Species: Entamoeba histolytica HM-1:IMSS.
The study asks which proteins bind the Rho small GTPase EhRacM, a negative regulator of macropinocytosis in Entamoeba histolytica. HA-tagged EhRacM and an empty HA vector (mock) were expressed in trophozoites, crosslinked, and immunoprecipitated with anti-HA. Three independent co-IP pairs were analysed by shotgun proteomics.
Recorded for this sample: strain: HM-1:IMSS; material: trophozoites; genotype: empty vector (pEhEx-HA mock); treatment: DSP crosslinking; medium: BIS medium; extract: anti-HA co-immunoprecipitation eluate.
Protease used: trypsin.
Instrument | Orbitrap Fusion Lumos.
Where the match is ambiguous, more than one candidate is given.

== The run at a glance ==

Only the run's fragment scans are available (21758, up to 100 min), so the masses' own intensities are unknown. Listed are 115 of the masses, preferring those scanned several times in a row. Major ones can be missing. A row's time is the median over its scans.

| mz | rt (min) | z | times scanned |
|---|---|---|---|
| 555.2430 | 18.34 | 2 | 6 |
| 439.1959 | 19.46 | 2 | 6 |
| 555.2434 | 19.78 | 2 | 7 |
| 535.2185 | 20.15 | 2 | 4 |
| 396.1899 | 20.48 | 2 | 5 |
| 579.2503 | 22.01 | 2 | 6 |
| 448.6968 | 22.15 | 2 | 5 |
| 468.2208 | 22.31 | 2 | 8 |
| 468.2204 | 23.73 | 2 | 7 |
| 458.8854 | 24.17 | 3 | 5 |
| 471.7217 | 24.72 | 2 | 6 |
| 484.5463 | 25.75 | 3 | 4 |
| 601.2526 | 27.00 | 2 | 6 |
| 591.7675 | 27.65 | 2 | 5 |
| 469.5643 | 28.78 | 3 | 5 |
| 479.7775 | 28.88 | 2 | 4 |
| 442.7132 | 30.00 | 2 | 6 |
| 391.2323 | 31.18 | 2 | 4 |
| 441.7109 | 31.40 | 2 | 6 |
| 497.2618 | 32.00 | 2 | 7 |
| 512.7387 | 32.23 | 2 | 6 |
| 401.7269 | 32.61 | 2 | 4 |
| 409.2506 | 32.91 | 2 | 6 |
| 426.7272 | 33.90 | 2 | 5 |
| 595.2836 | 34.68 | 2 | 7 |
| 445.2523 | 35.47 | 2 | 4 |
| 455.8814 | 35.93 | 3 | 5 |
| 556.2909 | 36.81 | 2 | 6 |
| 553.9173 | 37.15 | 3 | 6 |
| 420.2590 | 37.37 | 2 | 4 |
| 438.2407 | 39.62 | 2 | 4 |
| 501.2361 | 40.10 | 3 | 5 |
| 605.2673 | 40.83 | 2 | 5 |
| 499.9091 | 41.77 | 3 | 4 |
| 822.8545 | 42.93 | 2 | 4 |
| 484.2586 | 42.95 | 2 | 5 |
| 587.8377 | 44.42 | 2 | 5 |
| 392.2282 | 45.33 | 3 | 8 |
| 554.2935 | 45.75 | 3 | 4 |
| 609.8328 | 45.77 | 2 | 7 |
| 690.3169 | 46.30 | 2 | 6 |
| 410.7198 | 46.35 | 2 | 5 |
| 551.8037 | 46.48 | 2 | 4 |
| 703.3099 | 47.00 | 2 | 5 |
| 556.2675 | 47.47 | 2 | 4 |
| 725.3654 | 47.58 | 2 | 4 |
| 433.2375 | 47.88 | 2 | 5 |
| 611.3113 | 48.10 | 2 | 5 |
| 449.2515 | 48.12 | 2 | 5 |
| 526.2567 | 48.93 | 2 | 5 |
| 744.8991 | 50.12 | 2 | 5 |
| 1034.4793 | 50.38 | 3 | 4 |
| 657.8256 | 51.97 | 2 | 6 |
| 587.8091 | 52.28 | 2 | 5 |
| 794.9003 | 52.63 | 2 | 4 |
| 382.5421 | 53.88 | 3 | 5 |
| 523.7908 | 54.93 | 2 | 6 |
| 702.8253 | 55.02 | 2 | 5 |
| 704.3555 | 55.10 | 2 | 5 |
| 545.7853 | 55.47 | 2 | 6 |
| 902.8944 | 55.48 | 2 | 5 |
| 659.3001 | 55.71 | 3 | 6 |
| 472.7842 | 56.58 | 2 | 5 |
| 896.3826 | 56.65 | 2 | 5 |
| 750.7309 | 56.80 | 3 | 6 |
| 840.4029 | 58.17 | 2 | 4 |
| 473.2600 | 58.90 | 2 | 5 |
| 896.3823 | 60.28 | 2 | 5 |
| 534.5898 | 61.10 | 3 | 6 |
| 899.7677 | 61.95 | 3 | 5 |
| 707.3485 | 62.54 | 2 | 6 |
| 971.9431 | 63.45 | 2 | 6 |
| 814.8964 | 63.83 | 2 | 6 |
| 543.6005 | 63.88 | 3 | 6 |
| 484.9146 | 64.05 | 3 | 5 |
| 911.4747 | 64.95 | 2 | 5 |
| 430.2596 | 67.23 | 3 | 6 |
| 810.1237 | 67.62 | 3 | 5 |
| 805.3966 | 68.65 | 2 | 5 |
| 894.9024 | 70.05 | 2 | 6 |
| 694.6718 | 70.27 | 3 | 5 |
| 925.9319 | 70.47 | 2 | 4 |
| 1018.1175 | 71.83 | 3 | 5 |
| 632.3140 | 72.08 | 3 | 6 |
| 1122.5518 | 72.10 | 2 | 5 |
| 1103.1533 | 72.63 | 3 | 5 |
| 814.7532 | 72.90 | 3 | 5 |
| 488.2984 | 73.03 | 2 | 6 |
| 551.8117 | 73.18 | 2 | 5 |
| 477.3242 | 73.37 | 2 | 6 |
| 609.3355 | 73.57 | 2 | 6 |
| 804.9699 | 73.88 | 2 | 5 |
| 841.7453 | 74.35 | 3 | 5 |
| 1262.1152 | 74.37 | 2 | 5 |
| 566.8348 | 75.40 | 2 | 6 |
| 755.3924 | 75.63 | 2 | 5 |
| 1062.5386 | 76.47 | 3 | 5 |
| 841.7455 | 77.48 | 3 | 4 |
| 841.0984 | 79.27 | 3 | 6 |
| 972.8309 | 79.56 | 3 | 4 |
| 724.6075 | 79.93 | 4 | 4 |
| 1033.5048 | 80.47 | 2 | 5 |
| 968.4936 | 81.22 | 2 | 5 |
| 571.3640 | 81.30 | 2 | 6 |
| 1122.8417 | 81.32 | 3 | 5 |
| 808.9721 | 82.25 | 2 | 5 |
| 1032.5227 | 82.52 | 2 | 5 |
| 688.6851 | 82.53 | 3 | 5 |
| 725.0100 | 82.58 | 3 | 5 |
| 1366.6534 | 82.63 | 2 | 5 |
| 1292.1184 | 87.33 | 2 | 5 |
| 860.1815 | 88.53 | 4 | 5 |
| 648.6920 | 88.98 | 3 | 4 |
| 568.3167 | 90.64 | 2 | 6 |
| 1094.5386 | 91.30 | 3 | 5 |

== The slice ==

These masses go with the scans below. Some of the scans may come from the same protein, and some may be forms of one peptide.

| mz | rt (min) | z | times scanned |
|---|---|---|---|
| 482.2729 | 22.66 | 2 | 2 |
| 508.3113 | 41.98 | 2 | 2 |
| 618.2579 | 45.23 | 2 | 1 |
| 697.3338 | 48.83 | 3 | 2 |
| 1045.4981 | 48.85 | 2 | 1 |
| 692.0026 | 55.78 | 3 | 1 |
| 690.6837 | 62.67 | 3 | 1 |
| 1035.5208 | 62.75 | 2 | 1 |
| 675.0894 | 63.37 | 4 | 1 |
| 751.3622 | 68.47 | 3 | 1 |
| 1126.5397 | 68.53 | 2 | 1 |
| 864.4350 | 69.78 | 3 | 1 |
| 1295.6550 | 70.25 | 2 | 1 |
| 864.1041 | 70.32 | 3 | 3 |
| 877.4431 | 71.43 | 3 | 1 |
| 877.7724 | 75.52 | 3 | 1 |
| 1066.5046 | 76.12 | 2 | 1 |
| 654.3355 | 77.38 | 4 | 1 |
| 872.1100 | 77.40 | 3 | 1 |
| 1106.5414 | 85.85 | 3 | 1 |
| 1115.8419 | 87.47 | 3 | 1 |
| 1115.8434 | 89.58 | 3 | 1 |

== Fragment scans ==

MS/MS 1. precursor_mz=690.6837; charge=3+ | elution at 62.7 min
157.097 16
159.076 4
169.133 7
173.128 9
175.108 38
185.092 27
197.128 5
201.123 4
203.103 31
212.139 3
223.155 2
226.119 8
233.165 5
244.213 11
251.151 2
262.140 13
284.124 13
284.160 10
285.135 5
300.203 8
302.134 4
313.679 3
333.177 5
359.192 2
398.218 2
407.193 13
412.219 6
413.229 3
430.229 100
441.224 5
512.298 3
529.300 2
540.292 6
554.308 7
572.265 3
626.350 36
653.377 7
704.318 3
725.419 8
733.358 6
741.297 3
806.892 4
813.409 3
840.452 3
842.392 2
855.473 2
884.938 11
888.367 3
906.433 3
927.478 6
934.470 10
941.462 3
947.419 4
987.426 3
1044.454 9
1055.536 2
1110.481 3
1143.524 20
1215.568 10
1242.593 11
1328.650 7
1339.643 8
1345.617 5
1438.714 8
Fragment ions: 262.14 = y2 +DK; 333.18 = y3 +A; 430.23 = y4 +P; 529.30 = y5 +V; 626.35 = y6 +P; 313.68 = y6^2+; 725.42 = y7 +V; 840.45 = y8 +D; 927.48 = y9 +S; 1055.54 = y10 +Q; 1215.57 = y11 +C(+57.02); 1328.65 = y12 +I; 733.36 = y13^2+ +H; 806.89 = y14^2+ +F; 884.94 = y16^2+ +GV; 934.47 = y17^2+ +V; 203.10 = b2 +TT; 359.19 = b4 +VG; 855.47 = b8; 1345.62 = b12; 412.22 = y4-H2O; 185.09 = b2-H2O; 284.16 = b3-H2O; 175.11 = a2; 157.10 = internal-VG; 169.13 = internal-VP-CO; 173.13 = internal-TV-CO; 197.13 = internal-VP; 201.12 = internal-TV; 223.16 = internal-HI-CO; 251.15 = internal-HI; 284.12 = internal-PAD; 285.14 = internal-FH; 302.13 = internal-SDV; 398.22 = internal-FHI; 441.22 = internal-GVFH
Suggested sequence: TTVGVFHIC(+57.02)QSDVPVPADK
Confidence: firm

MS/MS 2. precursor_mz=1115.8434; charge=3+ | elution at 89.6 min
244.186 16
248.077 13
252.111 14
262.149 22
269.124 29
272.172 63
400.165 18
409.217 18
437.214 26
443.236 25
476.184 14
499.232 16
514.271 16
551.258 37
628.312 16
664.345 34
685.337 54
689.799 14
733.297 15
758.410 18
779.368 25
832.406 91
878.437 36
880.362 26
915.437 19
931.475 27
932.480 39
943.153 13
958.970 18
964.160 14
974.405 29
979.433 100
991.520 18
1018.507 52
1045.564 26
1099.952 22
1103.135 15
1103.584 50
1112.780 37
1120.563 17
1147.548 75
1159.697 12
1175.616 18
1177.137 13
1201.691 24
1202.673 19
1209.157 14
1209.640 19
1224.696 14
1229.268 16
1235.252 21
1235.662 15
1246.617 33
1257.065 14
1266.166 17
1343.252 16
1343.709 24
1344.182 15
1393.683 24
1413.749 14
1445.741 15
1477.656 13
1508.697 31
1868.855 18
Fragment ions: 272.17 = y2 +PR; 443.24 = y4 +GN; 514.27 = y5 +A; 628.31 = y6 +N; 685.34 = y7 +G; 832.41 = y8 +F; 931.48 = y9 +V; 1018.51 = y10 +S; 1147.55 = y11 +E; 1246.62 = y12 +V; 1393.68 = y13 +F; 1868.86 = y17; 733.30 = b6; 880.36 = b7 +F; 979.43 = b8 +V; 689.80 = b12^2+; 1477.66 = b13 +V; 915.44 = b8-CH4SO; 269.12 = internal-PGN; 400.17 = internal-PGNM; 476.18 = internal-SC(+57.02)LD; 499.23 = internal-PGNMV
Suggested sequence: ATEM(+15.99)HFFVPGNMVSC(+57.02)LDFVESVFGNAGNPR
Confidence: firm

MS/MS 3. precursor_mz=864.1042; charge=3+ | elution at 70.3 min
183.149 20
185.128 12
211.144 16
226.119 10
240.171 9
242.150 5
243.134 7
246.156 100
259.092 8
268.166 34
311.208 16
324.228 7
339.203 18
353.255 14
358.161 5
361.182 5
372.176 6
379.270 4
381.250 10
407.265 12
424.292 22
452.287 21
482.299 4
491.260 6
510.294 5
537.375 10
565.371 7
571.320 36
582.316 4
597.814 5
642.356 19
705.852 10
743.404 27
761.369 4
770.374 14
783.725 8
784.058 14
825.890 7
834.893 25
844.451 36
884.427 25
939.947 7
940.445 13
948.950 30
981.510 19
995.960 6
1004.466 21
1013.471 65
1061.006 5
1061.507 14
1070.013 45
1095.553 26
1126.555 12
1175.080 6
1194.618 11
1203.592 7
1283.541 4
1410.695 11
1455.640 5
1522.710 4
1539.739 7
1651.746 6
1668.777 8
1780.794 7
Fragment ions: 246.16 = y2 +AR; 361.18 = y3 +D; 571.32 = y5 +PI; 642.36 = y6 +A; 743.40 = y7 +T; 844.45 = y8 +T; 981.51 = y9 +H; 491.26 = y9^2+; 1095.55 = y10 +N; 1194.62 = y11 +V; 597.81 = y11^2+; 1410.70 = y13 +SE; 705.85 = y13^2+; 1539.74 = y14 +E; 770.37 = y14^2+; 1668.78 = y15 +E; 834.89 = y15^2+; 884.43 = y16^2+ +V; 948.95 = y17^2+ +E; 1013.47 = y18^2+ +E; 1070.01 = y19^2+ +L; 1126.56 = y20^2+ +L; 1175.08 = y21^2+ +P; 783.73 = y21^3+; 1203.59 = y22^2+ +G; 185.13 = b2 +LA; 242.15 = b3 +G; 339.20 = b4 +P; 452.29 = b5 +L; 565.37 = b6 +L; 1522.71 = y14-NH3; 761.37 = y14-H2O^2+; 1651.75 = y15-NH3; 825.89 = y15-H2O^2+; 939.95 = y17-H2O^2+; 940.45 = y17-NH3^2+; 1004.47 = y18-H2O^2+; 1061.01 = y19-H2O^2+; 1061.51 = y19-NH3^2+; 311.21 = a4; 424.29 = a5; 537.38 = a6; 183.15 = internal-PL-CO; 211.14 = internal-PL; 226.12 = internal-AGP; 243.13 = internal-LE; 259.09 = internal-EE; 268.17 = internal-GPL; 324.23 = internal-PLL; 358.16 = internal-EEV; 372.18 = internal-LEE; 381.25 = internal-GPLL; 582.32 = internal-PLLEE; 784.06 = y21^3+ 13C
Suggested sequence: LAGPLLEEVEESEVNHTTAPIDAR
Confidence: firm

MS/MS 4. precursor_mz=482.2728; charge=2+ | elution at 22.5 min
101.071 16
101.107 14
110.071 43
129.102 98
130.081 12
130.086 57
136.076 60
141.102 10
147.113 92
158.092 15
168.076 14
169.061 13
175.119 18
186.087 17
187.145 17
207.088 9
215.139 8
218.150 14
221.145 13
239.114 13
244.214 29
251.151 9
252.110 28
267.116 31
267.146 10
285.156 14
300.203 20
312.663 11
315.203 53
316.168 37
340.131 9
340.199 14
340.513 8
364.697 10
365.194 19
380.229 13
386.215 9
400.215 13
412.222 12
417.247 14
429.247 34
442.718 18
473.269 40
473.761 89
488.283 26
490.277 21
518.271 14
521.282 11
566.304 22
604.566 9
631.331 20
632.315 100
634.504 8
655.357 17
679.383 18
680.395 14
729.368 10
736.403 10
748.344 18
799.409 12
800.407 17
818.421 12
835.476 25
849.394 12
Fragment ions: 147.11 = y1 +K; 218.15 = y2 +A; 315.20 = y3 +P; 429.25 = y4 +N; 566.30 = y5 +H; 679.38 = y6 +L; 340.20 = y6^2+; 835.48 = y8 +GV; 186.09 = b2 +QG; 285.16 = b3 +V; 129.10 = y1-H2O; 130.09 = y1-NH3; 412.22 = y4-NH3; 168.08 = b2-H2O; 169.06 = b2-NH3; 267.15 = b3-H2O; 380.23 = b4-H2O; 518.27 = b5-NH3; 631.33 = b6-H2O; 632.32 = b6-NH3; 316.17 = b6-H2O^2+; 729.37 = b7-NH3; 364.70 = b7-H2O^2+; 800.41 = b8-NH3; 400.22 = b8-H2O^2+; 101.07 = a1; 158.09 = a2; 473.27 = precursor-H2O^2+; 473.76 = precursor-NH3^2+; 251.15 = internal-LH; 252.11 = internal-HN; 365.19 = internal-LHN; 101.11 = imm. K; 110.07 = imm. H
Suggested sequence: QGVLHNPAK
Confidence: firm

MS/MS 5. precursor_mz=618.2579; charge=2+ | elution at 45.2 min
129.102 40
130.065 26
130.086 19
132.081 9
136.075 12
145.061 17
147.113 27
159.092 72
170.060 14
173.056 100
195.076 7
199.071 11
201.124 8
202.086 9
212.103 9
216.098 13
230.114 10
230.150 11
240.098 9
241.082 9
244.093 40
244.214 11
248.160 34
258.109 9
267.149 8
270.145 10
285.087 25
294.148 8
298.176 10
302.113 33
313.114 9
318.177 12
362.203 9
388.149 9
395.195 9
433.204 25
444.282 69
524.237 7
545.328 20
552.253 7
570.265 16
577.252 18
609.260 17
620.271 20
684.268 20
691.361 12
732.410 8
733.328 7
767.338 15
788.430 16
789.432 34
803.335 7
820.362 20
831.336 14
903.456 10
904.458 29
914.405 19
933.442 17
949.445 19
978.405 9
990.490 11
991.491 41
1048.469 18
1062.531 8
Fragment ions: 147.11 = y1 +K; 294.15 = y2 +M(+15.99); 395.20 = y3 +T; 524.24 = y4 +E; 684.27 = y5 +C(+57.02); 831.34 = y6 +F; 978.41 = y7 +F; 258.11 = b2 +QE; 129.10 = y1-H2O; 130.09 = y1-NH3; 230.15 = y2-CH4SO; 620.27 = y5-CH4SO; 767.34 = y6-CH4SO; 914.41 = y7-CH4SO; 240.10 = b2-H2O; 241.08 = b2-NH3; 388.15 = b3-NH3; 230.11 = a2
Suggested sequence: QEFFC(+57.02)ETM(+15.99)K
Confidence: firm
Likely interfering peptide: DGASDGWTPVTK, charge 2, m/z 617.29; its peaks: 173.06 = b2; 244.09 = b3; 248.16 = y2; 444.28 = y4; 545.33 = y5; 788.43 = y7; 903.46 = y8; 990.49 = y9

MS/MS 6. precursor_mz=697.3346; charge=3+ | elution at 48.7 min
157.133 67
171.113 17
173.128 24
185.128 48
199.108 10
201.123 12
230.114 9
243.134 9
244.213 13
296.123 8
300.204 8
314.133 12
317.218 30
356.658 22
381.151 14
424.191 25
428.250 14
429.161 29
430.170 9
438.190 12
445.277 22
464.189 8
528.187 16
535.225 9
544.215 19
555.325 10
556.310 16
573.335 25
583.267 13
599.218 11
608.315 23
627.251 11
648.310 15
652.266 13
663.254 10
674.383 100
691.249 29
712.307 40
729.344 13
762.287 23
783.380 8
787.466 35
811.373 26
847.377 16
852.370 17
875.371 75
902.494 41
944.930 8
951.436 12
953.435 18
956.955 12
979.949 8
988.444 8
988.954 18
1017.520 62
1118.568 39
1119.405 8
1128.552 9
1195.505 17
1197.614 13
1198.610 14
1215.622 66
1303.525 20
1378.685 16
Fragment ions: 317.22 = y3 +GLK; 445.28 = y4 +Q; 573.34 = y5 +Q; 674.38 = y6 +T; 787.47 = y7 +L; 902.49 = y8 +D; 1017.52 = y9 +D; 1118.57 = y10 +T; 1215.62 = y11 +P; 608.32 = y11^2+; 1378.69 = y12 +Y; 953.44 = y17^2+; 988.95 = y18^2+ +A; 185.13 = b2 +LA; 583.27 = b6; 712.31 = b7 +E; 356.66 = b7^2+; 875.37 = b8 +Y; 438.19 = b8^2+; 1303.53 = b12; 652.27 = b12^2+; 428.25 = y4-NH3; 556.31 = y5-NH3; 1197.61 = y11-H2O; 944.93 = y17-NH3^2+; 956.96 = y18-CH4SO^2+; 979.95 = y18-H2O^2+; 648.31 = b7-CH4SO; 811.37 = b8-CH4SO; 157.13 = a2; 847.38 = a8; 171.11 = internal-GL; 199.11 = internal-PT; 230.11 = internal-TQ; 296.12 = internal-PTD-H2O; 314.13 = internal-PTD; 381.15 = internal-GGHE; 429.16 = internal-PTDD; 430.17 = internal-HEY; 1198.61 = y11-H2O 13C
Suggested sequence: LAM(+15.99)GGHEYPTDDLTQQGLK
Confidence: firm

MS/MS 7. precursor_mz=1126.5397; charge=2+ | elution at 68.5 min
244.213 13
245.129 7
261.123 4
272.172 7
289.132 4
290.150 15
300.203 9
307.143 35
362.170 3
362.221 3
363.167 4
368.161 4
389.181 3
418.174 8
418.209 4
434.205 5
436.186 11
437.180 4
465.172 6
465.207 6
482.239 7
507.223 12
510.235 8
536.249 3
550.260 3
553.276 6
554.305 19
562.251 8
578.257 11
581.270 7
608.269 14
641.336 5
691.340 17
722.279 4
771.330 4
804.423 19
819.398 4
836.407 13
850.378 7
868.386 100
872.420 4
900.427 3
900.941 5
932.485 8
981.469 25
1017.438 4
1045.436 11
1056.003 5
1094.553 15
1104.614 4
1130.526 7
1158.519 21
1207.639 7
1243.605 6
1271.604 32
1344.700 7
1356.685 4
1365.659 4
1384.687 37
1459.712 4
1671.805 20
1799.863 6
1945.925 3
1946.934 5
Fragment ions: 307.14 = y2 +C(+57.02)K; 436.19 = y3 +E; 507.22 = y4 +A; 608.27 = y5 +T; 771.33 = y6 +Y; 868.39 = y7 +P; 981.47 = y8 +I; 1094.55 = y9 +I; 1207.64 = y10 +L; 1344.70 = y11 +H; 1459.71 = y12 +D; 1671.81 = y14 +PD; 836.41 = y14^2+; 1799.86 = y16 +GA; 900.43 = y16^2+; 290.15 = b3 +AAF; 510.24 = b5 +YG; 581.27 = b6 +A; 1045.44 = b10; 1158.52 = b11 +L; 1271.60 = b12 +I; 1384.69 = b13 +I; 1945.93 = b18; 289.13 = y2-H2O; 418.17 = y3-H2O; 850.38 = y7-H2O; 482.24 = a5; 553.28 = a6; 1017.44 = a10; 1130.53 = a11; 1243.61 = a12; 1356.69 = a13; 261.12 = internal-PY; 362.17 = internal-PYT; 368.16 = internal-FYG; 389.18 = internal-YGAP; 465.17 = internal-PDDH; 562.25 = internal-PYTAE; 578.26 = internal-PDDHL; 691.34 = internal-PDDHLI; 722.28 = internal-PYTAEC(+57.02); 1946.93 = b18 13C
Suggested sequence: AAFYGAPDDHLIIPYTAEC(+57.02)K
Confidence: firm

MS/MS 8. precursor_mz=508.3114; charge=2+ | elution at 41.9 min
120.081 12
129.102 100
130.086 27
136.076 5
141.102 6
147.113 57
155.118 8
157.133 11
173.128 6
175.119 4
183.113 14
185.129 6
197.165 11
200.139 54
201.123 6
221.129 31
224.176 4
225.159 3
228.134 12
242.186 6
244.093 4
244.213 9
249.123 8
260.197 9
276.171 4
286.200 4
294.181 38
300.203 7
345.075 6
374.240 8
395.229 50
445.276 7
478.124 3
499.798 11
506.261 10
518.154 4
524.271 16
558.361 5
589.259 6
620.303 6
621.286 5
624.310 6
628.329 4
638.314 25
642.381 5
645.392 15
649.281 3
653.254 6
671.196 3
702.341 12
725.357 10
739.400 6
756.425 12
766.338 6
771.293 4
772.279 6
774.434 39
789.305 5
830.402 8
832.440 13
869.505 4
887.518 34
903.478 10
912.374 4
Fragment ions: 147.11 = y1 +K; 260.20 = y2 +L; 374.24 = y3 +N; 445.28 = y4 +A; 558.36 = y5 +L; 645.39 = y6 +S; 774.43 = y7 +E; 887.52 = y8 +L; 242.19 = b2 +KL; 642.38 = b6; 756.43 = b7 +N; 869.51 = b8 +L; 129.10 = y1-H2O; 130.09 = y1-NH3; 224.18 = b2-H2O; 225.16 = b2-NH3; 739.40 = b7-NH3; 499.80 = precursor-NH3^2+
Suggested sequence: KLESLANLK
Confidence: firm

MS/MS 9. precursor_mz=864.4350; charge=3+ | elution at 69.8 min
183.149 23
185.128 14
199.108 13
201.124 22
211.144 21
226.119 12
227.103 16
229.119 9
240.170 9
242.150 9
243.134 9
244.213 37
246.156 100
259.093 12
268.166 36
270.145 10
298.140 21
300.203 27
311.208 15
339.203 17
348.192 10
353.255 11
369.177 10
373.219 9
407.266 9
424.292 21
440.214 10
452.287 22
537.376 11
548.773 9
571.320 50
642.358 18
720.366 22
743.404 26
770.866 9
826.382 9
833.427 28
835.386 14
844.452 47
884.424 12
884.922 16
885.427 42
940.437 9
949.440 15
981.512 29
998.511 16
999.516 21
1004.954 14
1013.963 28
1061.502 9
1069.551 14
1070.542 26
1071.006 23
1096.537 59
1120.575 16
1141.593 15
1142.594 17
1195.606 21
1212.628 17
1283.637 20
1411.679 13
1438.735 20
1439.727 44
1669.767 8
Against scan 3, this peptide measures about 0.99 Da heavier. Recurring here: scan 3's b4, b5, y2, y5, y6, y7, y8 and y9. Moved by the same mass, divided by the ion's charge: scan 3's y10 to 1096.54, y11 to 1195.61, y13 to 1411.68, y14^2+ to 770.87, y15 to 1669.77.
Fragment ions: 246.16 = y2 +AR; 571.32 = y5 +PID; 642.36 = y6 +A; 743.40 = y7 +T; 844.45 = y8 +T; 981.51 = y9 +H; 1096.54 = y10 +N(+0.98); 548.77 = y10^2+; 1195.61 = y11 +V; 1411.68 = y13 +SE; 770.87 = y14^2+ +E; 1669.77 = y15 +E; 835.39 = y15^2+; 884.92 = y16^2+ +V; 949.44 = y17^2+ +E; 1013.96 = y18^2+ +E; 185.13 = b2 +LA; 242.15 = b3 +G; 339.20 = b4 +P; 452.29 = b5 +L; 826.38 = y15-H2O^2+; 940.44 = y17-H2O^2+; 1004.95 = y18-H2O^2+; 1061.50 = y19-H2O^2+; 311.21 = a4; 424.29 = a5; 183.15 = internal-PL-CO; 201.12 = internal-EV-CO; 211.14 = internal-PL; 226.12 = internal-AGP; 229.12 = internal-EV; 243.13 = internal-LE; 259.09 = internal-EE; 268.17 = internal-GPL; 270.15 = internal-TAP
Suggested sequence: LAGPLLEEVEESEVN(+0.98)HTTAPIDAR
Confidence: firm

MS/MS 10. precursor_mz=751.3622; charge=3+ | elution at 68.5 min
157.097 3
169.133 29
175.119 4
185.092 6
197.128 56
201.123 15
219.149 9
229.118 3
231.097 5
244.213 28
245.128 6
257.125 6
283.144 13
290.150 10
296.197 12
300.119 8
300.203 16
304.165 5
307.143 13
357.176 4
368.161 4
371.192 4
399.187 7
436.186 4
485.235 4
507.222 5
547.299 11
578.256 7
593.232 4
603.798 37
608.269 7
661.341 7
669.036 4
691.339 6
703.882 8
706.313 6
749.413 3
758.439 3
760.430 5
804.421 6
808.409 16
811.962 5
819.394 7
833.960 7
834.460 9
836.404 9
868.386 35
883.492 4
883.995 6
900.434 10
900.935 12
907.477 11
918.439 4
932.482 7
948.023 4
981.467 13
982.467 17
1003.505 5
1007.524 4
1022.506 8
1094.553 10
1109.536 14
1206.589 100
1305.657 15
The same neutral mass as scan 7, at another charge and at about the same time. Shared peaks include scan 7's y3, y4, y5, y7, y8, y9, y14^2+ and y16^2+.
Fragment ions: 307.14 = y2 +C(+57.02)K; 436.19 = y3 +E; 507.22 = y4 +A; 608.27 = y5 +T; 868.39 = y7 +PY; 981.47 = y8 +I; 1094.55 = y9 +I; 836.40 = y14^2+; 900.43 = y16^2+ +GA; 290.15 = b3 +AAF; 900.94 = y16^2+ 13C
Suggested sequence: AAFYGAPDDHLIIPYTAEC(+57.02)K
Confidence: firm
Likely interfering peptide: VPVPSDVFNPQFR, charge 2, m/z 751.39; its peaks: 175.12 = y1; 197.13 = b2; 296.20 = b3; 547.30 = y4; 661.34 = y5; 808.41 = y6; 907.48 = y7; 1022.51 = y8; 1109.54 = y9; 1206.59 = y10; 1305.66 = y11

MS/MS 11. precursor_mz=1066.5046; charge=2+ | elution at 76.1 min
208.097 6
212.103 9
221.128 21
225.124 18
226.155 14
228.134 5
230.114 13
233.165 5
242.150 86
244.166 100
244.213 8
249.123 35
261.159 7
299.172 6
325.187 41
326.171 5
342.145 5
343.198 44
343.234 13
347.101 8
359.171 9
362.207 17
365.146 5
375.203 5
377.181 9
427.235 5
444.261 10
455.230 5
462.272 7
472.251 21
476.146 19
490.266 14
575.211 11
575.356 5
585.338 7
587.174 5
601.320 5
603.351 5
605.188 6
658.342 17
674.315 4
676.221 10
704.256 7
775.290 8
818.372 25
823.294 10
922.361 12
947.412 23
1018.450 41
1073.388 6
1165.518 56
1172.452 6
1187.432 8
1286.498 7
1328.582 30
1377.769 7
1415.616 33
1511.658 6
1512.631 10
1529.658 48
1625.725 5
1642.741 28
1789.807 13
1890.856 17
Fragment ions: 244.17 = y2 +PK; 343.23 = y3 +V; 601.32 = y5 +EE; 658.34 = y6 +G; 818.37 = y7 +C(+57.02); 947.41 = y8 +E; 1018.45 = y9 +A; 1165.52 = y10 +F; 1328.58 = y11 +Y; 1415.62 = y12 +S; 1529.66 = y13 +N; 1642.74 = y14 +L; 1890.86 = y16 +TF; 242.15 = b2 +LQ; 343.20 = b3 +T; 490.27 = b4 +F; 603.35 = b5 +L; 226.16 = y2-H2O; 1511.66 = y13-H2O; 1512.63 = y13-NH3; 1625.73 = y14-NH3; 225.12 = b2-NH3; 325.19 = b3-H2O; 326.17 = b3-NH3; 472.25 = b4-H2O; 585.34 = b5-H2O; 462.27 = a4; 575.36 = a5; 212.10 = internal-QT-H2O; 221.13 = internal-TF-CO; 228.13 = internal-LN; 230.11 = internal-QT; 233.17 = internal-FL-CO; 249.12 = internal-TF; 261.16 = internal-FL; 347.10 = internal-EC(+57.02)G; 359.17 = internal-QTF-H2O; 362.21 = internal-TFL; 365.15 = internal-NSY; 375.20 = internal-FLN; 377.18 = internal-QTF; 476.15 = internal-EC(+57.02)GE
Suggested sequence: LQTFLNSYFAEC(+57.02)GEEVPK
Confidence: firm

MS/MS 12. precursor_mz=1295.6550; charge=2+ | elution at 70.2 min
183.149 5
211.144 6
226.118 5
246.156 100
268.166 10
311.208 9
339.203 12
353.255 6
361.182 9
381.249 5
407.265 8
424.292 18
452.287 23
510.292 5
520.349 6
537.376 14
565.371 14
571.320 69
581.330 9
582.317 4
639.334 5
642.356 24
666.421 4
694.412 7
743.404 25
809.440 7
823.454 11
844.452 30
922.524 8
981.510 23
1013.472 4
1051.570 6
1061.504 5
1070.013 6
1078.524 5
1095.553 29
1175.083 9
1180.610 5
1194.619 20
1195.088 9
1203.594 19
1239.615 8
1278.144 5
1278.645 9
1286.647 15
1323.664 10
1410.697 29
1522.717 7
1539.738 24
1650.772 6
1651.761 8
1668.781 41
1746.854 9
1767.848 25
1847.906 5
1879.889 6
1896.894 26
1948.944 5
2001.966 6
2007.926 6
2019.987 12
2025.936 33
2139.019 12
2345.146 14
Same neutral mass as scan 3, in a different charge state and at about the same time. Shared peaks include that scan's y11, y13, y14, y15, y18^2+, y19^2+, y21^2+ and y22^2+.
Fragment ions: 246.16 = y2 +AR; 361.18 = y3 +D; 571.32 = y5 +PI; 642.36 = y6 +A; 743.40 = y7 +T; 844.45 = y8 +T; 981.51 = y9 +H; 1095.55 = y10 +N; 1194.62 = y11 +V; 1323.66 = y12 +E; 1410.70 = y13 +S; 1539.74 = y14 +E; 1668.78 = y15 +E; 1767.85 = y16 +V; 1896.89 = y17 +E; 2025.94 = y18 +E; 1013.47 = y18^2+; 2139.02 = y19 +L; 1070.01 = y19^2+; 1175.08 = y21^2+ +PL; 1203.59 = y22^2+ +G; 339.20 = b4; 452.29 = b5 +L; 565.37 = b6 +L; 694.41 = b7 +E; 823.45 = b8 +E; 922.52 = b9 +V; 1051.57 = b10 +E; 1180.61 = b11 +E; 1746.85 = b16; 1847.91 = b17 +T; 1948.94 = b18 +T; 2019.99 = b19 +A; 2345.15 = b22 +PID; 1078.52 = y10-NH3; 1522.72 = y14-NH3; 1650.77 = y15-H2O; 1651.76 = y15-NH3; 2007.93 = y18-H2O; 1061.50 = y19-NH3^2+; 1195.09 = y22-NH3^2+; 2001.97 = b19-H2O; 311.21 = a4; 424.29 = a5; 537.38 = a6; 666.42 = a7; 1286.65 = precursor-H2O^2+; 183.15 = internal-PL-CO; 211.14 = internal-PL; 226.12 = internal-AGP; 268.17 = internal-GPL; 381.25 = internal-GPLL; 582.32 = internal-PLLEE
Suggested sequence: LAGPLLEEVEESEVNHTTAPIDAR
Confidence: firm

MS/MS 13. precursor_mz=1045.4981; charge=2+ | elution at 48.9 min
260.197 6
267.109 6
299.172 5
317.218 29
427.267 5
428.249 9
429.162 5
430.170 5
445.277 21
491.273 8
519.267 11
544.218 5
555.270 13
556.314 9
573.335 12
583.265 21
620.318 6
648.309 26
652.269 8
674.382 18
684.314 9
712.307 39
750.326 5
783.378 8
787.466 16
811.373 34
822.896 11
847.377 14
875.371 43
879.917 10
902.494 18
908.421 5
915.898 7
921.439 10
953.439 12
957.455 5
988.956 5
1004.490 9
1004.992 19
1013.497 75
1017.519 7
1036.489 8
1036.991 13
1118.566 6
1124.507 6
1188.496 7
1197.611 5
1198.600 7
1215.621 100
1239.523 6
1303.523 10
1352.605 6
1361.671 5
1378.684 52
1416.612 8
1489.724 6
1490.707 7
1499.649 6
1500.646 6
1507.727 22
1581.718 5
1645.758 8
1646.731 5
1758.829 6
Same neutral mass as scan 6, in a different charge state and at about the same time. Shared peaks include scan 6's y7, y8, y9, y10, y11, y12, y17^2+ and y18^2+.
Fragment ions: 260.20 = y2 +LK; 317.22 = y3 +G; 445.28 = y4 +Q; 573.34 = y5 +Q; 674.38 = y6 +T; 787.47 = y7 +L; 902.49 = y8 +D; 1017.52 = y9 +D; 1118.57 = y10 +T; 1215.62 = y11 +P; 1378.68 = y12 +Y; 1507.73 = y13 +E; 822.90 = y14^2+ +H; 1758.83 = y16 +GG; 879.92 = y16^2+; 953.44 = y17^2+ +M(+15.99); 988.96 = y18^2+ +A; 583.27 = b6; 712.31 = b7 +E; 875.37 = b8 +Y; 1188.50 = b11 +PTD; 1303.52 = b12 +D; 652.27 = b12^2+; 1416.61 = b13 +L; 915.90 = b17^2+; 427.27 = y4-H2O; 428.25 = y4-NH3; 556.31 = y5-NH3; 1197.61 = y11-H2O; 1198.60 = y11-NH3; 1489.72 = y13-H2O; 1490.71 = y13-NH3; 921.44 = y17-CH4SO^2+; 519.27 = b6-CH4SO; 648.31 = b7-CH4SO; 811.37 = b8-CH4SO; 908.42 = b9-CH4SO; 1124.51 = b11-CH4SO; 1239.52 = b12-CH4SO; 1352.61 = b13-CH4SO; 1499.65 = b14-H2O; 750.33 = b14-H2O^2+; 1581.72 = b15-CH4SO; 555.27 = a6; 684.31 = a7; 847.38 = a8; 1013.50 = precursor-CH4SO^2+; 1036.49 = precursor-H2O^2+; 1036.99 = precursor-NH3^2+; 267.11 = internal-HE; 299.17 = internal-QGL; 429.16 = internal-PTDD; 430.17 = internal-HEY; 1500.65 = b14-H2O 13C
Suggested sequence: LAM(+15.99)GGHEYPTDDLTQQGLK
Confidence: firm

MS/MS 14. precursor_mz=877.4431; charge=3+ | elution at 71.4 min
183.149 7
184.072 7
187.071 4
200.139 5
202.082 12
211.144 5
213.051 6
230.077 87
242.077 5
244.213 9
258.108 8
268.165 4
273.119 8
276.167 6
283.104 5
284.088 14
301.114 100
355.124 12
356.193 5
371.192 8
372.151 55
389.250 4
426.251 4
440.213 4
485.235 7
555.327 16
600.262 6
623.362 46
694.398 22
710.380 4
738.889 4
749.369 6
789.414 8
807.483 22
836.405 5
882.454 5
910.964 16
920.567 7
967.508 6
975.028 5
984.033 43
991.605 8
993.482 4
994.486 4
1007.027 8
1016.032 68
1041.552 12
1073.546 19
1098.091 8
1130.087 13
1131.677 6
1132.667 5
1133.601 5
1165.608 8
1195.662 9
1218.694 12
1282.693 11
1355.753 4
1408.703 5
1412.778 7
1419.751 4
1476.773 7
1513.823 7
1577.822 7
Fragment ions: 276.17 = y2 +TR; 389.25 = y3 +L; 623.36 = y5 +PH; 694.40 = y6 +A; 807.48 = y7 +L; 920.57 = y8 +I; 991.61 = y9 +A; 1195.66 = y11 +GM(+15.99); 1282.69 = y12 +S; 1419.75 = y13 +H; 710.38 = y13^2+; 1476.77 = y14 +G; 738.89 = y14^2+; 1577.82 = y15 +T; 789.41 = y15^2+; 882.45 = y16^2+ +W; 910.96 = y17^2+ +G; 967.51 = y18^2+ +L; 1016.03 = y19^2+ +P; 1073.55 = y20^2+ +D; 1130.09 = y21^2+ +L; 1165.61 = y22^2+ +A; 230.08 = b2 +ND; 301.11 = b3 +A; 372.15 = b4 +A; 485.24 = b5 +L; 600.26 = b6 +D; 1218.69 = y12-CH4SO; 1355.75 = y13-CH4SO; 1412.78 = y14-CH4SO; 1513.82 = y15-CH4SO; 984.03 = y19-CH4SO^2+; 1007.03 = y19-H2O^2+; 1041.55 = y20-CH4SO^2+; 1098.09 = y21-CH4SO^2+; 1133.60 = y22-CH4SO^2+; 213.05 = b2-NH3; 283.10 = b3-H2O; 284.09 = b3-NH3; 355.12 = b4-NH3; 202.08 = a2; 273.12 = a3; 183.15 = internal-PL-CO; 187.07 = internal-DA; 211.14 = internal-PL; 258.11 = internal-DAA; 268.17 = internal-PLG; 371.19 = internal-DAAL
Suggested sequence: NDAALDPLGWTGHSGM(+15.99)AILAPHLTR
Confidence: firm

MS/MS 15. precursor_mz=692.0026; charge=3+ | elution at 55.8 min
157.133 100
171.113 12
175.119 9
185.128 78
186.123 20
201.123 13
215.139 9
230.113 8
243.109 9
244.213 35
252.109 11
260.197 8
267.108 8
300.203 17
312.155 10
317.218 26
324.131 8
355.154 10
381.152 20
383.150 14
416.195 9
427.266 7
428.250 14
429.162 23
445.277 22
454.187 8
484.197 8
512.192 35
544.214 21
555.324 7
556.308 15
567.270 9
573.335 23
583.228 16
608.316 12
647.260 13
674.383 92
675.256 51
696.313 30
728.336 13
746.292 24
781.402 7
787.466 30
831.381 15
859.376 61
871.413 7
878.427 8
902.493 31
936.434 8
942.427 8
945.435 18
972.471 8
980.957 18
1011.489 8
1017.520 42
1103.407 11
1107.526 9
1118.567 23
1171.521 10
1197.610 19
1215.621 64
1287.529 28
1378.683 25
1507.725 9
Relative to scan 13, this peptide measures about 16.00 Da lighter. Shared peaks include scan 13's y6, y7, y8, y9, y10, y11, y12 and y13. Shifted by that mass, divided by the ion's charge: scan 13's b6 to 567.27, b7 to 696.31, b8 to 859.38, b12 to 1287.53, y17^2+ to 945.44.
Fragment ions: 260.20 = y2 +LK; 317.22 = y3 +G; 445.28 = y4 +Q; 573.34 = y5 +Q; 674.38 = y6 +T; 787.47 = y7 +L; 902.49 = y8 +D; 1017.52 = y9 +D; 1118.57 = y10 +T; 1215.62 = y11 +P; 608.32 = y11^2+; 1378.68 = y12 +Y; 1507.73 = y13 +E; 945.44 = y17^2+; 980.96 = y18^2+ +A; 185.13 = b2 +LA; 567.27 = b6; 696.31 = b7 +E; 859.38 = b8 +Y; 1287.53 = b12; 427.27 = y4-H2O; 428.25 = y4-NH3; 556.31 = y5-NH3; 1197.61 = y11-H2O; 936.43 = y17-H2O^2+; 157.13 = a2; 831.38 = a8; 171.11 = internal-GL; 215.14 = internal-LT; 230.11 = internal-TQ; 252.11 = internal-GGH; 267.11 = internal-HE; 324.13 = internal-GHE; 381.15 = internal-GGHE; 383.15 = internal-MGGH; 429.16 = internal-PTDD
Suggested sequence: LAMGGHEYPTDDLTQQGLK
Confidence: firm

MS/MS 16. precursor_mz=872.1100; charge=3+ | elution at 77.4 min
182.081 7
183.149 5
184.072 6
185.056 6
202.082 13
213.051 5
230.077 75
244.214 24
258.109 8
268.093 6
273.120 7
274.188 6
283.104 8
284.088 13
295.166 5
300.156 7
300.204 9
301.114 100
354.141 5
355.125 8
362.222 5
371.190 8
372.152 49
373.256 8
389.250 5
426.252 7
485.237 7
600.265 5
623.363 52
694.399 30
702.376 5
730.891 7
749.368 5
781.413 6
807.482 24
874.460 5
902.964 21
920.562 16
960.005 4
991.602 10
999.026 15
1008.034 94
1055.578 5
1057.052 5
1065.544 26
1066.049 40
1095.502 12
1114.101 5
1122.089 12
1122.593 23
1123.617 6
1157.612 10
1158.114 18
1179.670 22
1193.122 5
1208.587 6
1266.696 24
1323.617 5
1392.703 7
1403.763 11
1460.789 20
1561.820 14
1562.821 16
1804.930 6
Compared with scan 14, this peptide measures about 16.00 Da lighter. Recurring here: scan 14's b5, b6, y3, y5, y6, y7, y8 and y9. Moved by the same mass, divided by the ion's charge: that scan's y11 to 1179.67, y12 to 1266.70, y13 to 1403.76, y13^2+ to 702.38, y14 to 1460.79.
Fragment ions: 389.25 = y3 +LTR; 623.36 = y5 +PH; 694.40 = y6 +A; 807.48 = y7 +L; 920.56 = y8 +I; 991.60 = y9 +A; 1179.67 = y11 +GM; 1266.70 = y12 +S; 1403.76 = y13 +H; 702.38 = y13^2+; 1460.79 = y14 +G; 730.89 = y14^2+; 1561.82 = y15 +T; 781.41 = y15^2+; 874.46 = y16^2+ +W; 1804.93 = y17 +G; 902.96 = y17^2+; 1008.03 = y19^2+ +PL; 1065.54 = y20^2+ +D; 1122.09 = y21^2+ +L; 1157.61 = y22^2+ +A; 1193.12 = y23^2+ +A; 230.08 = b2 +ND; 301.11 = b3 +A; 372.15 = b4 +A; 485.24 = b5 +L; 600.27 = b6 +D; 999.03 = y19-H2O^2+; 1057.05 = y20-NH3^2+; 213.05 = b2-NH3; 283.10 = b3-H2O; 284.09 = b3-NH3; 354.14 = b4-H2O; 355.13 = b4-NH3; 202.08 = a2; 273.12 = a3; 258.11 = internal-DAA; 300.16 = internal-ALD; 371.19 = internal-DAAL; 1066.05 = y20^2+ 13C; 1122.59 = y21^2+ 13C; 1158.11 = y22^2+ 13C; 1562.82 = y15 13C
Suggested sequence: NDAALDPLGWTGHSGMAILAPHLTR
Confidence: firm

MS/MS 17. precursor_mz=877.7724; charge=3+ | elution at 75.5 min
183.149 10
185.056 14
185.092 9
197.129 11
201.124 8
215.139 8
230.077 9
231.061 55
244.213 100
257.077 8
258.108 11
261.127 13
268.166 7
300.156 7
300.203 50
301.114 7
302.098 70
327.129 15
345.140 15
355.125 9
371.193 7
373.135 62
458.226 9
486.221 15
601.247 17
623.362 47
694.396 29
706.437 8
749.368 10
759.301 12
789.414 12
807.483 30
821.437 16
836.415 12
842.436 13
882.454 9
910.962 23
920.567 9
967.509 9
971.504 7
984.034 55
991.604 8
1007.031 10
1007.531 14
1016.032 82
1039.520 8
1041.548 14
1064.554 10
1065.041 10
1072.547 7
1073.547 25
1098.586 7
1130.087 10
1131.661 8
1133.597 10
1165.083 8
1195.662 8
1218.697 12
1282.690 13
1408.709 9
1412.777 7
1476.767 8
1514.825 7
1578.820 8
Against scan 14, this peptide measures about 0.99 Da heavier. The peaks in common include that scan's y14, y15^2+, y16^2+, y17^2+, y18^2+, y19^2+, y20^2+ and y21^2+. Moved by the same mass: scan 14's b2 to 231.06, b3 to 302.10, b4 to 373.14, b5 to 486.22, b6 to 601.25.
Fragment ions: 623.36 = y5; 694.40 = y6 +A; 807.48 = y7 +L; 920.57 = y8 +I; 991.60 = y9 +A; 1195.66 = y11 +GM(+15.99); 1282.69 = y12 +S; 1476.77 = y14 +GH; 789.41 = y15^2+ +T; 882.45 = y16^2+ +W; 910.96 = y17^2+ +G; 967.51 = y18^2+ +L; 1016.03 = y19^2+ +P; 1073.55 = y20^2+ +D; 1130.09 = y21^2+ +L; 231.06 = b2 +N(+0.98)D; 302.10 = b3 +A; 373.14 = b4 +A; 486.22 = b5 +L; 601.25 = b6 +D; 1131.66 = y11-CH4SO; 1218.70 = y12-CH4SO; 1412.78 = y14-CH4SO; 984.03 = y19-CH4SO^2+; 1007.03 = y19-H2O^2+; 1041.55 = y20-CH4SO^2+; 1065.04 = y20-NH3^2+; 355.13 = b4-H2O; 345.14 = a4; 458.23 = a5; 197.13 = internal-LT-H2O; 215.14 = internal-LT; 258.11 = internal-DAA; 268.17 = internal-PLG; 300.16 = internal-ALD; 371.19 = internal-DAAL; 1007.53 = y19-H2O^2+ 13C
Suggested sequence: N(+0.98)DAALDPLGWTGHSGM(+15.99)AILAPHLTR
Confidence: firm

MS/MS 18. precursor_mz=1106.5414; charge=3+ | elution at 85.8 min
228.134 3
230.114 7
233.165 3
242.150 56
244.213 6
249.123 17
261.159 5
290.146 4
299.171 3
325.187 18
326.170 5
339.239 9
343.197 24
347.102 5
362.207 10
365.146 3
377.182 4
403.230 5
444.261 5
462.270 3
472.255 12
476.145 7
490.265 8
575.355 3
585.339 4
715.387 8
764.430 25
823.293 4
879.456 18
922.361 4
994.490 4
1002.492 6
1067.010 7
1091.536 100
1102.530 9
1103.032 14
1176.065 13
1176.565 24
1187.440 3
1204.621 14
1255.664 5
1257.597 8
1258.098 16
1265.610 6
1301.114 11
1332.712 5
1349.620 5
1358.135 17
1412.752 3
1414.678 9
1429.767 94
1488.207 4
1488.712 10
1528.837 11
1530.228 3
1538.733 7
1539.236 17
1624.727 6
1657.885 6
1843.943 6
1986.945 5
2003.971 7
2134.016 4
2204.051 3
Compared with scan 11, the neutral mass is about 1185.61 Da heavier. The peaks in common include that scan's b2, b3 and b4. Moved by the same mass: that scan's y2 to 1429.77 (y12 here), y3 to 1528.84 (y13 here), y6 to 1843.94 (y16 here), y7 to 2003.97 (y17 here), y9 to 2204.05 (y19 here).
Fragment ions: 290.15 = y2 +DR; 403.23 = y3 +L; 764.43 = y6 +TFI; 879.46 = y7 +D; 994.49 = y8 +D; 1091.54 = y9 +P; 1204.62 = y10 +I; 1332.71 = y11 +K; 1429.77 = y12 +P; 715.39 = y12^2+; 1528.84 = y13 +V; 1657.89 = y14 +E; 1843.94 = y16 +GE; 2003.97 = y17 +C(+57.02); 1002.49 = y17^2+; 1067.01 = y18^2+ +E; 2204.05 = y19 +A; 1102.53 = y19^2+; 1176.07 = y20^2+ +F; 1257.60 = y21^2+ +Y; 1301.11 = y22^2+ +S; 1358.14 = y23^2+ +N; 1414.68 = y24^2+ +L; 1488.21 = y25^2+ +F; 1538.73 = y26^2+ +T; 242.15 = b2 +LQ; 343.20 = b3 +T; 490.27 = b4 +F; 1412.75 = y12-NH3; 1986.95 = y17-NH3; 1349.62 = y23-NH3^2+; 1530.23 = y26-NH3^2+; 325.19 = b3-H2O; 326.17 = b3-NH3; 472.26 = b4-H2O; 585.34 = b5-H2O; 462.27 = a4; 228.13 = internal-LN; 230.11 = internal-QT; 233.17 = internal-FL-CO; 249.12 = internal-TF; 261.16 = internal-FL; 339.24 = internal-PKI; 347.10 = internal-EC(+57.02)G; 362.21 = internal-TFL; 365.15 = internal-NSY; 377.18 = internal-QTF; 476.15 = internal-EC(+57.02)GE; 1103.03 = y19^2+ 13C; 1176.57 = y20^2+ 13C; 1258.10 = y21^2+ 13C; 1488.71 = y25^2+ 13C; 1539.24 = y26^2+ 13C
Suggested sequence: LQTFLNSYFAEC(+57.02)GEEVPKIPDDTFILDR
Confidence: firm

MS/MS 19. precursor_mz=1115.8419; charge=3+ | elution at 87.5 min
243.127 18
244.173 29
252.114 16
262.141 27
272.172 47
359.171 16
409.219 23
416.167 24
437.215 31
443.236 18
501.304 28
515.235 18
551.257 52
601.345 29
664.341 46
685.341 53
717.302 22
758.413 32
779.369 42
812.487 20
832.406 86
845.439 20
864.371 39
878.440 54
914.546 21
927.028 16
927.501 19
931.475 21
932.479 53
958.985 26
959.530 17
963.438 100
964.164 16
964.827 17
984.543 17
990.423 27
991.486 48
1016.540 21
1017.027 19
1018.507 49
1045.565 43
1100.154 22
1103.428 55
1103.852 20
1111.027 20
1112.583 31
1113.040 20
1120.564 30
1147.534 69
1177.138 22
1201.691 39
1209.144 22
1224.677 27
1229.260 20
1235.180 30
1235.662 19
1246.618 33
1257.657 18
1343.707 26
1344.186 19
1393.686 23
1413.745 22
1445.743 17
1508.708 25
The same precursor as scan 2, but 2 min earlier. A modification may sit on another residue here, which would move the fragments between the two sites. Shared peaks include that scan's y2, y4, y7, y8, y9, y10, y12 and y13.
Fragment ions: 272.17 = y2 +PR; 443.24 = y4 +GN; 685.34 = y7 +GNA; 832.41 = y8 +F; 931.48 = y9 +V; 1018.51 = y10 +S; 1246.62 = y12 +VE; 1393.69 = y13 +F; 1508.71 = y14 +D; 717.30 = b6; 864.37 = b7 +F; 963.44 = b8 +V
Suggested sequence: ATEMHFFVPGNM(+15.99)VSC(+57.02)LDFVESVFGNAGNPR
Confidence: good

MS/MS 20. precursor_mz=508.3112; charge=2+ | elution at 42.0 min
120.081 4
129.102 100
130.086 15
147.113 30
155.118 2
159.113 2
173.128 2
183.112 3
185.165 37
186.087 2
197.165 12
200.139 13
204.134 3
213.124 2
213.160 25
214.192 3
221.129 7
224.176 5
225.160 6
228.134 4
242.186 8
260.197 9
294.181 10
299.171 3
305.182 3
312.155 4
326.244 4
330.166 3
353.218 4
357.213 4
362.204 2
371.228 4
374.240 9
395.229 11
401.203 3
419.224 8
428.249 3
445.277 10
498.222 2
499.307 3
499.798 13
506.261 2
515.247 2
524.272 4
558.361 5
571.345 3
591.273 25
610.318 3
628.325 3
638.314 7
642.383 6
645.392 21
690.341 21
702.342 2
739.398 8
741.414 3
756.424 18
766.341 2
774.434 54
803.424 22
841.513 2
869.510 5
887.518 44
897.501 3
The same precursor as scan 8 and at about the same time. Recurring here: scan 8's y1, y2, y3, y4, y5, y6, y7 and y8.
Fragment ions: 147.11 = y1 +K; 260.20 = y2 +L; 374.24 = y3 +N; 445.28 = y4 +A; 558.36 = y5 +L; 645.39 = y6 +S; 774.43 = y7 +E; 887.52 = y8 +L; 242.19 = b2 +KL; 371.23 = b3 +E; 571.35 = b5 +SL; 642.38 = b6 +A; 756.42 = b7 +N; 869.51 = b8 +L; 129.10 = y1-H2O; 130.09 = y1-NH3; 357.21 = y3-NH3; 428.25 = y4-NH3; 224.18 = b2-H2O; 225.16 = b2-NH3; 353.22 = b3-H2O; 739.40 = b7-NH3; 214.19 = a2; 841.51 = a8; 499.31 = precursor-H2O^2+; 499.80 = precursor-NH3^2+; 186.09 = internal-AN; 200.14 = internal-NL-CO; 228.13 = internal-NL; 299.17 = internal-LAN; 312.16 = internal-LES-H2O; 330.17 = internal-LES; 401.20 = internal-ESLA
Suggested sequence: KLESLANLK
Confidence: firm

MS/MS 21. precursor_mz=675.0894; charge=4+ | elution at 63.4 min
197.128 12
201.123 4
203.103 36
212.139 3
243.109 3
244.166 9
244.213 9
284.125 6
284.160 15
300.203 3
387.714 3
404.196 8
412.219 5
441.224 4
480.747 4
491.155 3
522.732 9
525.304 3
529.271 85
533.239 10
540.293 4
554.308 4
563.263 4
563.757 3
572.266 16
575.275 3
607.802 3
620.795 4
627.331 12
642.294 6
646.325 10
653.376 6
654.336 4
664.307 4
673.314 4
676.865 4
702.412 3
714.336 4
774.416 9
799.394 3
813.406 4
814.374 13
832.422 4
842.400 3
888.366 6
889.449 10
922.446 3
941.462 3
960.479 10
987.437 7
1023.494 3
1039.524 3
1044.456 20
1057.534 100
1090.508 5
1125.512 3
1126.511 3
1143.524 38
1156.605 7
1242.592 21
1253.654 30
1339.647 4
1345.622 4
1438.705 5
Relative to scan 1, this peptide measures about 627.30 Da heavier. The peaks in common include that scan's b2 and b12. Shifted by that mass: scan 1's y2 to 889.45 (y7 here), y3 to 960.48 (y8 here), y4 to 1057.53 (y9 here), y5 to 1156.61 (y10 here), y6 to 1253.65 (y11 here).
Fragment ions: 244.17 = y2 +PK; 404.20 = y3 +C(+57.02); 533.24 = y4 +E; 646.33 = y5 +I; 774.42 = y6 +K; 387.71 = y6^2+; 889.45 = y7 +D; 960.48 = y8 +A; 480.75 = y8^2+; 1057.53 = y9 +P; 529.27 = y9^2+; 1156.61 = y10 +V; 1253.65 = y11 +P; 627.33 = y11^2+; 676.87 = y12^2+ +V; 799.39 = y21^3+; 832.42 = y22^3+ +V; 203.10 = b2 +TT; 1345.62 = b12; 673.31 = b12^2+; 1039.52 = y9-H2O; 284.16 = b3-H2O; 664.31 = b12-H2O^2+; 714.34 = b13-NH3^2+; 197.13 = internal-VP; 201.12 = internal-TV; 284.13 = internal-PAD; 412.22 = internal-PADK; 441.22 = internal-GVFH; 491.16 = internal-C(+57.02)QSD; 525.30 = internal-PADKI
Suggested sequence: TTVGVFHIC(+57.02)QSDVPVPADKIEC(+57.02)PK
Confidence: firm

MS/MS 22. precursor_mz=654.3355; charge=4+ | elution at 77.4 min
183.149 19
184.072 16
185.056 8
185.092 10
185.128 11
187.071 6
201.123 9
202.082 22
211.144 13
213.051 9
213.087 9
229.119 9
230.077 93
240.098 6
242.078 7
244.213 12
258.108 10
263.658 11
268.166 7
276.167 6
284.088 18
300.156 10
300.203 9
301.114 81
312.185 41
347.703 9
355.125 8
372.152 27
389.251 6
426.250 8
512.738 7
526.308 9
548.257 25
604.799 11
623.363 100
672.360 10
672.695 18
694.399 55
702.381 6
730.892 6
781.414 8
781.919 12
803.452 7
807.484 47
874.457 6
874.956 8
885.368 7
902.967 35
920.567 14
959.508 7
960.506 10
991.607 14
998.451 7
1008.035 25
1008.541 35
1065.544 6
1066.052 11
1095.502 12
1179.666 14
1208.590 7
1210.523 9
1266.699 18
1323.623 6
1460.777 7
Same neutral mass as scan 16, at another charge and at about the same time. Shared peaks include that scan's y13^2+, y14, y14^2+, y15^2+, y16^2+, y17^2+, y19^2+ and y20^2+.
Fragment ions: 276.17 = y2 +TR; 389.25 = y3 +L; 526.31 = y4 +H; 263.66 = y4^2+; 623.36 = y5 +P; 312.19 = y5^2+; 694.40 = y6 +A; 347.70 = y6^2+; 807.48 = y7 +L; 920.57 = y8 +I; 991.61 = y9 +A; 1179.67 = y11 +GM; 1266.70 = y12 +S; 702.38 = y13^2+ +H; 1460.78 = y14 +G; 730.89 = y14^2+; 781.41 = y15^2+ +T; 874.46 = y16^2+ +W; 902.97 = y17^2+ +G; 959.51 = y18^2+ +L; 1008.04 = y19^2+ +P; 672.36 = y19^3+; 1065.54 = y20^2+ +D; 230.08 = b2 +ND; 301.11 = b3 +A; 372.15 = b4 +A; 213.05 = b2-NH3; 284.09 = b3-NH3; 355.13 = b4-NH3; 202.08 = a2; 183.15 = internal-PL-CO; 185.09 = internal-DP-CO; 185.13 = internal-AL; 187.07 = internal-DA; 201.12 = internal-LD-CO; 211.14 = internal-PL; 213.09 = internal-DP; 229.12 = internal-LD; 258.11 = internal-DAA; 268.17 = internal-PLG; 300.16 = internal-ALD; 672.70 = y19^3+ 13C; 781.92 = y15^2+ 13C; 874.96 = y16^2+ 13C; 1008.54 = y19^2+ 13C; 1066.05 = y20^2+ 13C
Suggested sequence: NDAALDPLGWTGHSGMAILAPHLTR
Confidence: firm

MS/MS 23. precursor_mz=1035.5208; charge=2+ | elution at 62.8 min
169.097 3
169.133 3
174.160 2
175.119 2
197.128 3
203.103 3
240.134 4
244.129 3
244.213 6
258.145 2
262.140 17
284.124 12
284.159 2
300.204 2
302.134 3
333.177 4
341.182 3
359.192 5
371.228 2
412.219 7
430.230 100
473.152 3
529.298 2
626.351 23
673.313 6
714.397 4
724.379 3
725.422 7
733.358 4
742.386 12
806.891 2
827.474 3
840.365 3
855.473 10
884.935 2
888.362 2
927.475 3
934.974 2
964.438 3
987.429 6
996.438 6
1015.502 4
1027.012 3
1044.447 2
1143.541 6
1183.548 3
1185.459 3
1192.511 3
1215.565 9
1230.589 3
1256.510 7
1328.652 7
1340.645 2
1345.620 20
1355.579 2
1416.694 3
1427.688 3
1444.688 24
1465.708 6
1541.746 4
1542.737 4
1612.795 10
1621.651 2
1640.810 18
The same neutral mass as scan 1, at another charge and at about the same time. The peaks in common include that scan's y6, y7, y9, y11, y12, y13^2+, y14^2+ and y16^2+.
Fragment ions: 262.14 = y2 +DK; 333.18 = y3 +A; 430.23 = y4 +P; 529.30 = y5 +V; 626.35 = y6 +P; 725.42 = y7 +V; 927.48 = y9 +SD; 1215.57 = y11 +C(+57.02)Q; 1328.65 = y12 +I; 1465.71 = y13 +H; 733.36 = y13^2+; 806.89 = y14^2+ +F; 884.94 = y16^2+ +GV; 203.10 = b2 +TT; 359.19 = b4 +VG; 742.39 = b7 +VFH; 855.47 = b8 +I; 1015.50 = b9 +C(+57.02); 1230.59 = b11 +QS; 1345.62 = b12 +D; 673.31 = b12^2+; 1444.69 = b13 +V; 1541.75 = b14 +P; 1640.81 = b15 +V; 244.13 = y2-H2O; 412.22 = y4-H2O; 284.16 = b3-H2O; 341.18 = b4-H2O; 724.38 = b7-H2O; 714.40 = a7; 827.47 = a8; 1416.69 = a13; 1027.01 = precursor-NH3^2+; 169.10 = internal-PA; 169.13 = internal-VP-CO; 197.13 = internal-VP; 240.13 = internal-TVG-H2O; 258.15 = internal-TVG; 284.12 = internal-PAD; 302.13 = internal-SDV; 1542.74 = b14 13C
Suggested sequence: TTVGVFHIC(+57.02)QSDVPVPADK
Confidence: firm

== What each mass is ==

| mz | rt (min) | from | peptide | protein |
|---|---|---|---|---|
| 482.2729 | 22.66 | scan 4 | QGVLHNPAK | PEPCK2 (or a close relative) |
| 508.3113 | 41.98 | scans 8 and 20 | KLESLANLK | PEPCK2 (or a close relative) |
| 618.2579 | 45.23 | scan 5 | QEFFC(+57.02)ETM(+15.99)K | PEPCK2 (or a close relative) |
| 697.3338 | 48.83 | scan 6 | LAM(+15.99)GGHEYPTDDLTQQGLK | PEPCK2 (or a close relative) |
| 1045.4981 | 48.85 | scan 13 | LAM(+15.99)GGHEYPTDDLTQQGLK | PEPCK2 (or a close relative) |
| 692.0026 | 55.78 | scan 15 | LAMGGHEYPTDDLTQQGLK | PEPCK2 (or a close relative) |
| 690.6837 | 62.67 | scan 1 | TTVGVFHIC(+57.02)QSDVPVPADK | PEPCK2 (or a close relative) |
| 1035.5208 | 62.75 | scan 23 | TTVGVFHIC(+57.02)QSDVPVPADK | PEPCK2 (or a close relative) |
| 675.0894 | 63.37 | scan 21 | TTVGVFHIC(+57.02)QSDVPVPADKIEC(+57.02)PK | PEPCK2 (or a close relative) |
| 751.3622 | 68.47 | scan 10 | AAFYGAPDDHLIIPYTAEC(+57.02)K | PEPCK2 (or a close relative) |
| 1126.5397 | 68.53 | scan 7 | AAFYGAPDDHLIIPYTAEC(+57.02)K | PEPCK2 (or a close relative) |
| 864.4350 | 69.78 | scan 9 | LAGPLLEEVEESEVN(+0.98)HTTAPIDAR | PEPCK2 (or a close relative) |
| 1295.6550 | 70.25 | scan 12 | LAGPLLEEVEESEVNHTTAPIDAR | PEPCK2 (or a close relative) |
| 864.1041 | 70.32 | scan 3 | LAGPLLEEVEESEVNHTTAPIDAR | PEPCK2 (or a close relative) |
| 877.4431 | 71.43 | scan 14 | NDAALDPLGWTGHSGM(+15.99)AILAPHLTR | PEPCK2 (or a close relative) |
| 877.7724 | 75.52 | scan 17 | N(+0.98)DAALDPLGWTGHSGM(+15.99)AILAPHLTR | PEPCK2 (or a close relative) |
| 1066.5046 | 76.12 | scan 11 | LQTFLNSYFAEC(+57.02)GEEVPK | PEPCK2 (or a close relative) |
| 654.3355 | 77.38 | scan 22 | NDAALDPLGWTGHSGMAILAPHLTR | PEPCK2 (or a close relative) |
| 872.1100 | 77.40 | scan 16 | NDAALDPLGWTGHSGMAILAPHLTR | PEPCK2 (or a close relative) |
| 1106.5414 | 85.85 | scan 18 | LQTFLNSYFAEC(+57.02)GEEVPKIPDDTFILDR | PEPCK2 (or a close relative) |
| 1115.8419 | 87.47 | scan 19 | ATEMHFFVPGNM(+15.99)VSC(+57.02)LDFVESVFGNAGNPR | PEPCK2 (or a close relative) |
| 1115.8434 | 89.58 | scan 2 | ATEM(+15.99)HFFVPGNMVSC(+57.02)LDFVESVFGNAGNPR | PEPCK2 (or a close relative) |

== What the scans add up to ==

- Scans 1, 2, 3, 4, 5, 6, 7, 8, 9, 10, 11, 12, 13, 14, 15, 16, 17, 18, 19, 20, 21, 22 and 23: 12 peptides of PPi-type phosphoenolpyruvate carboxykinase 2 (PEPCK2, C4M1E4). These scans cover residues 17-96, 110-118, 124-132, 136-159, 168-187, 217-246 and 250-274 of its 1153 residues. Each could also come from a close relative.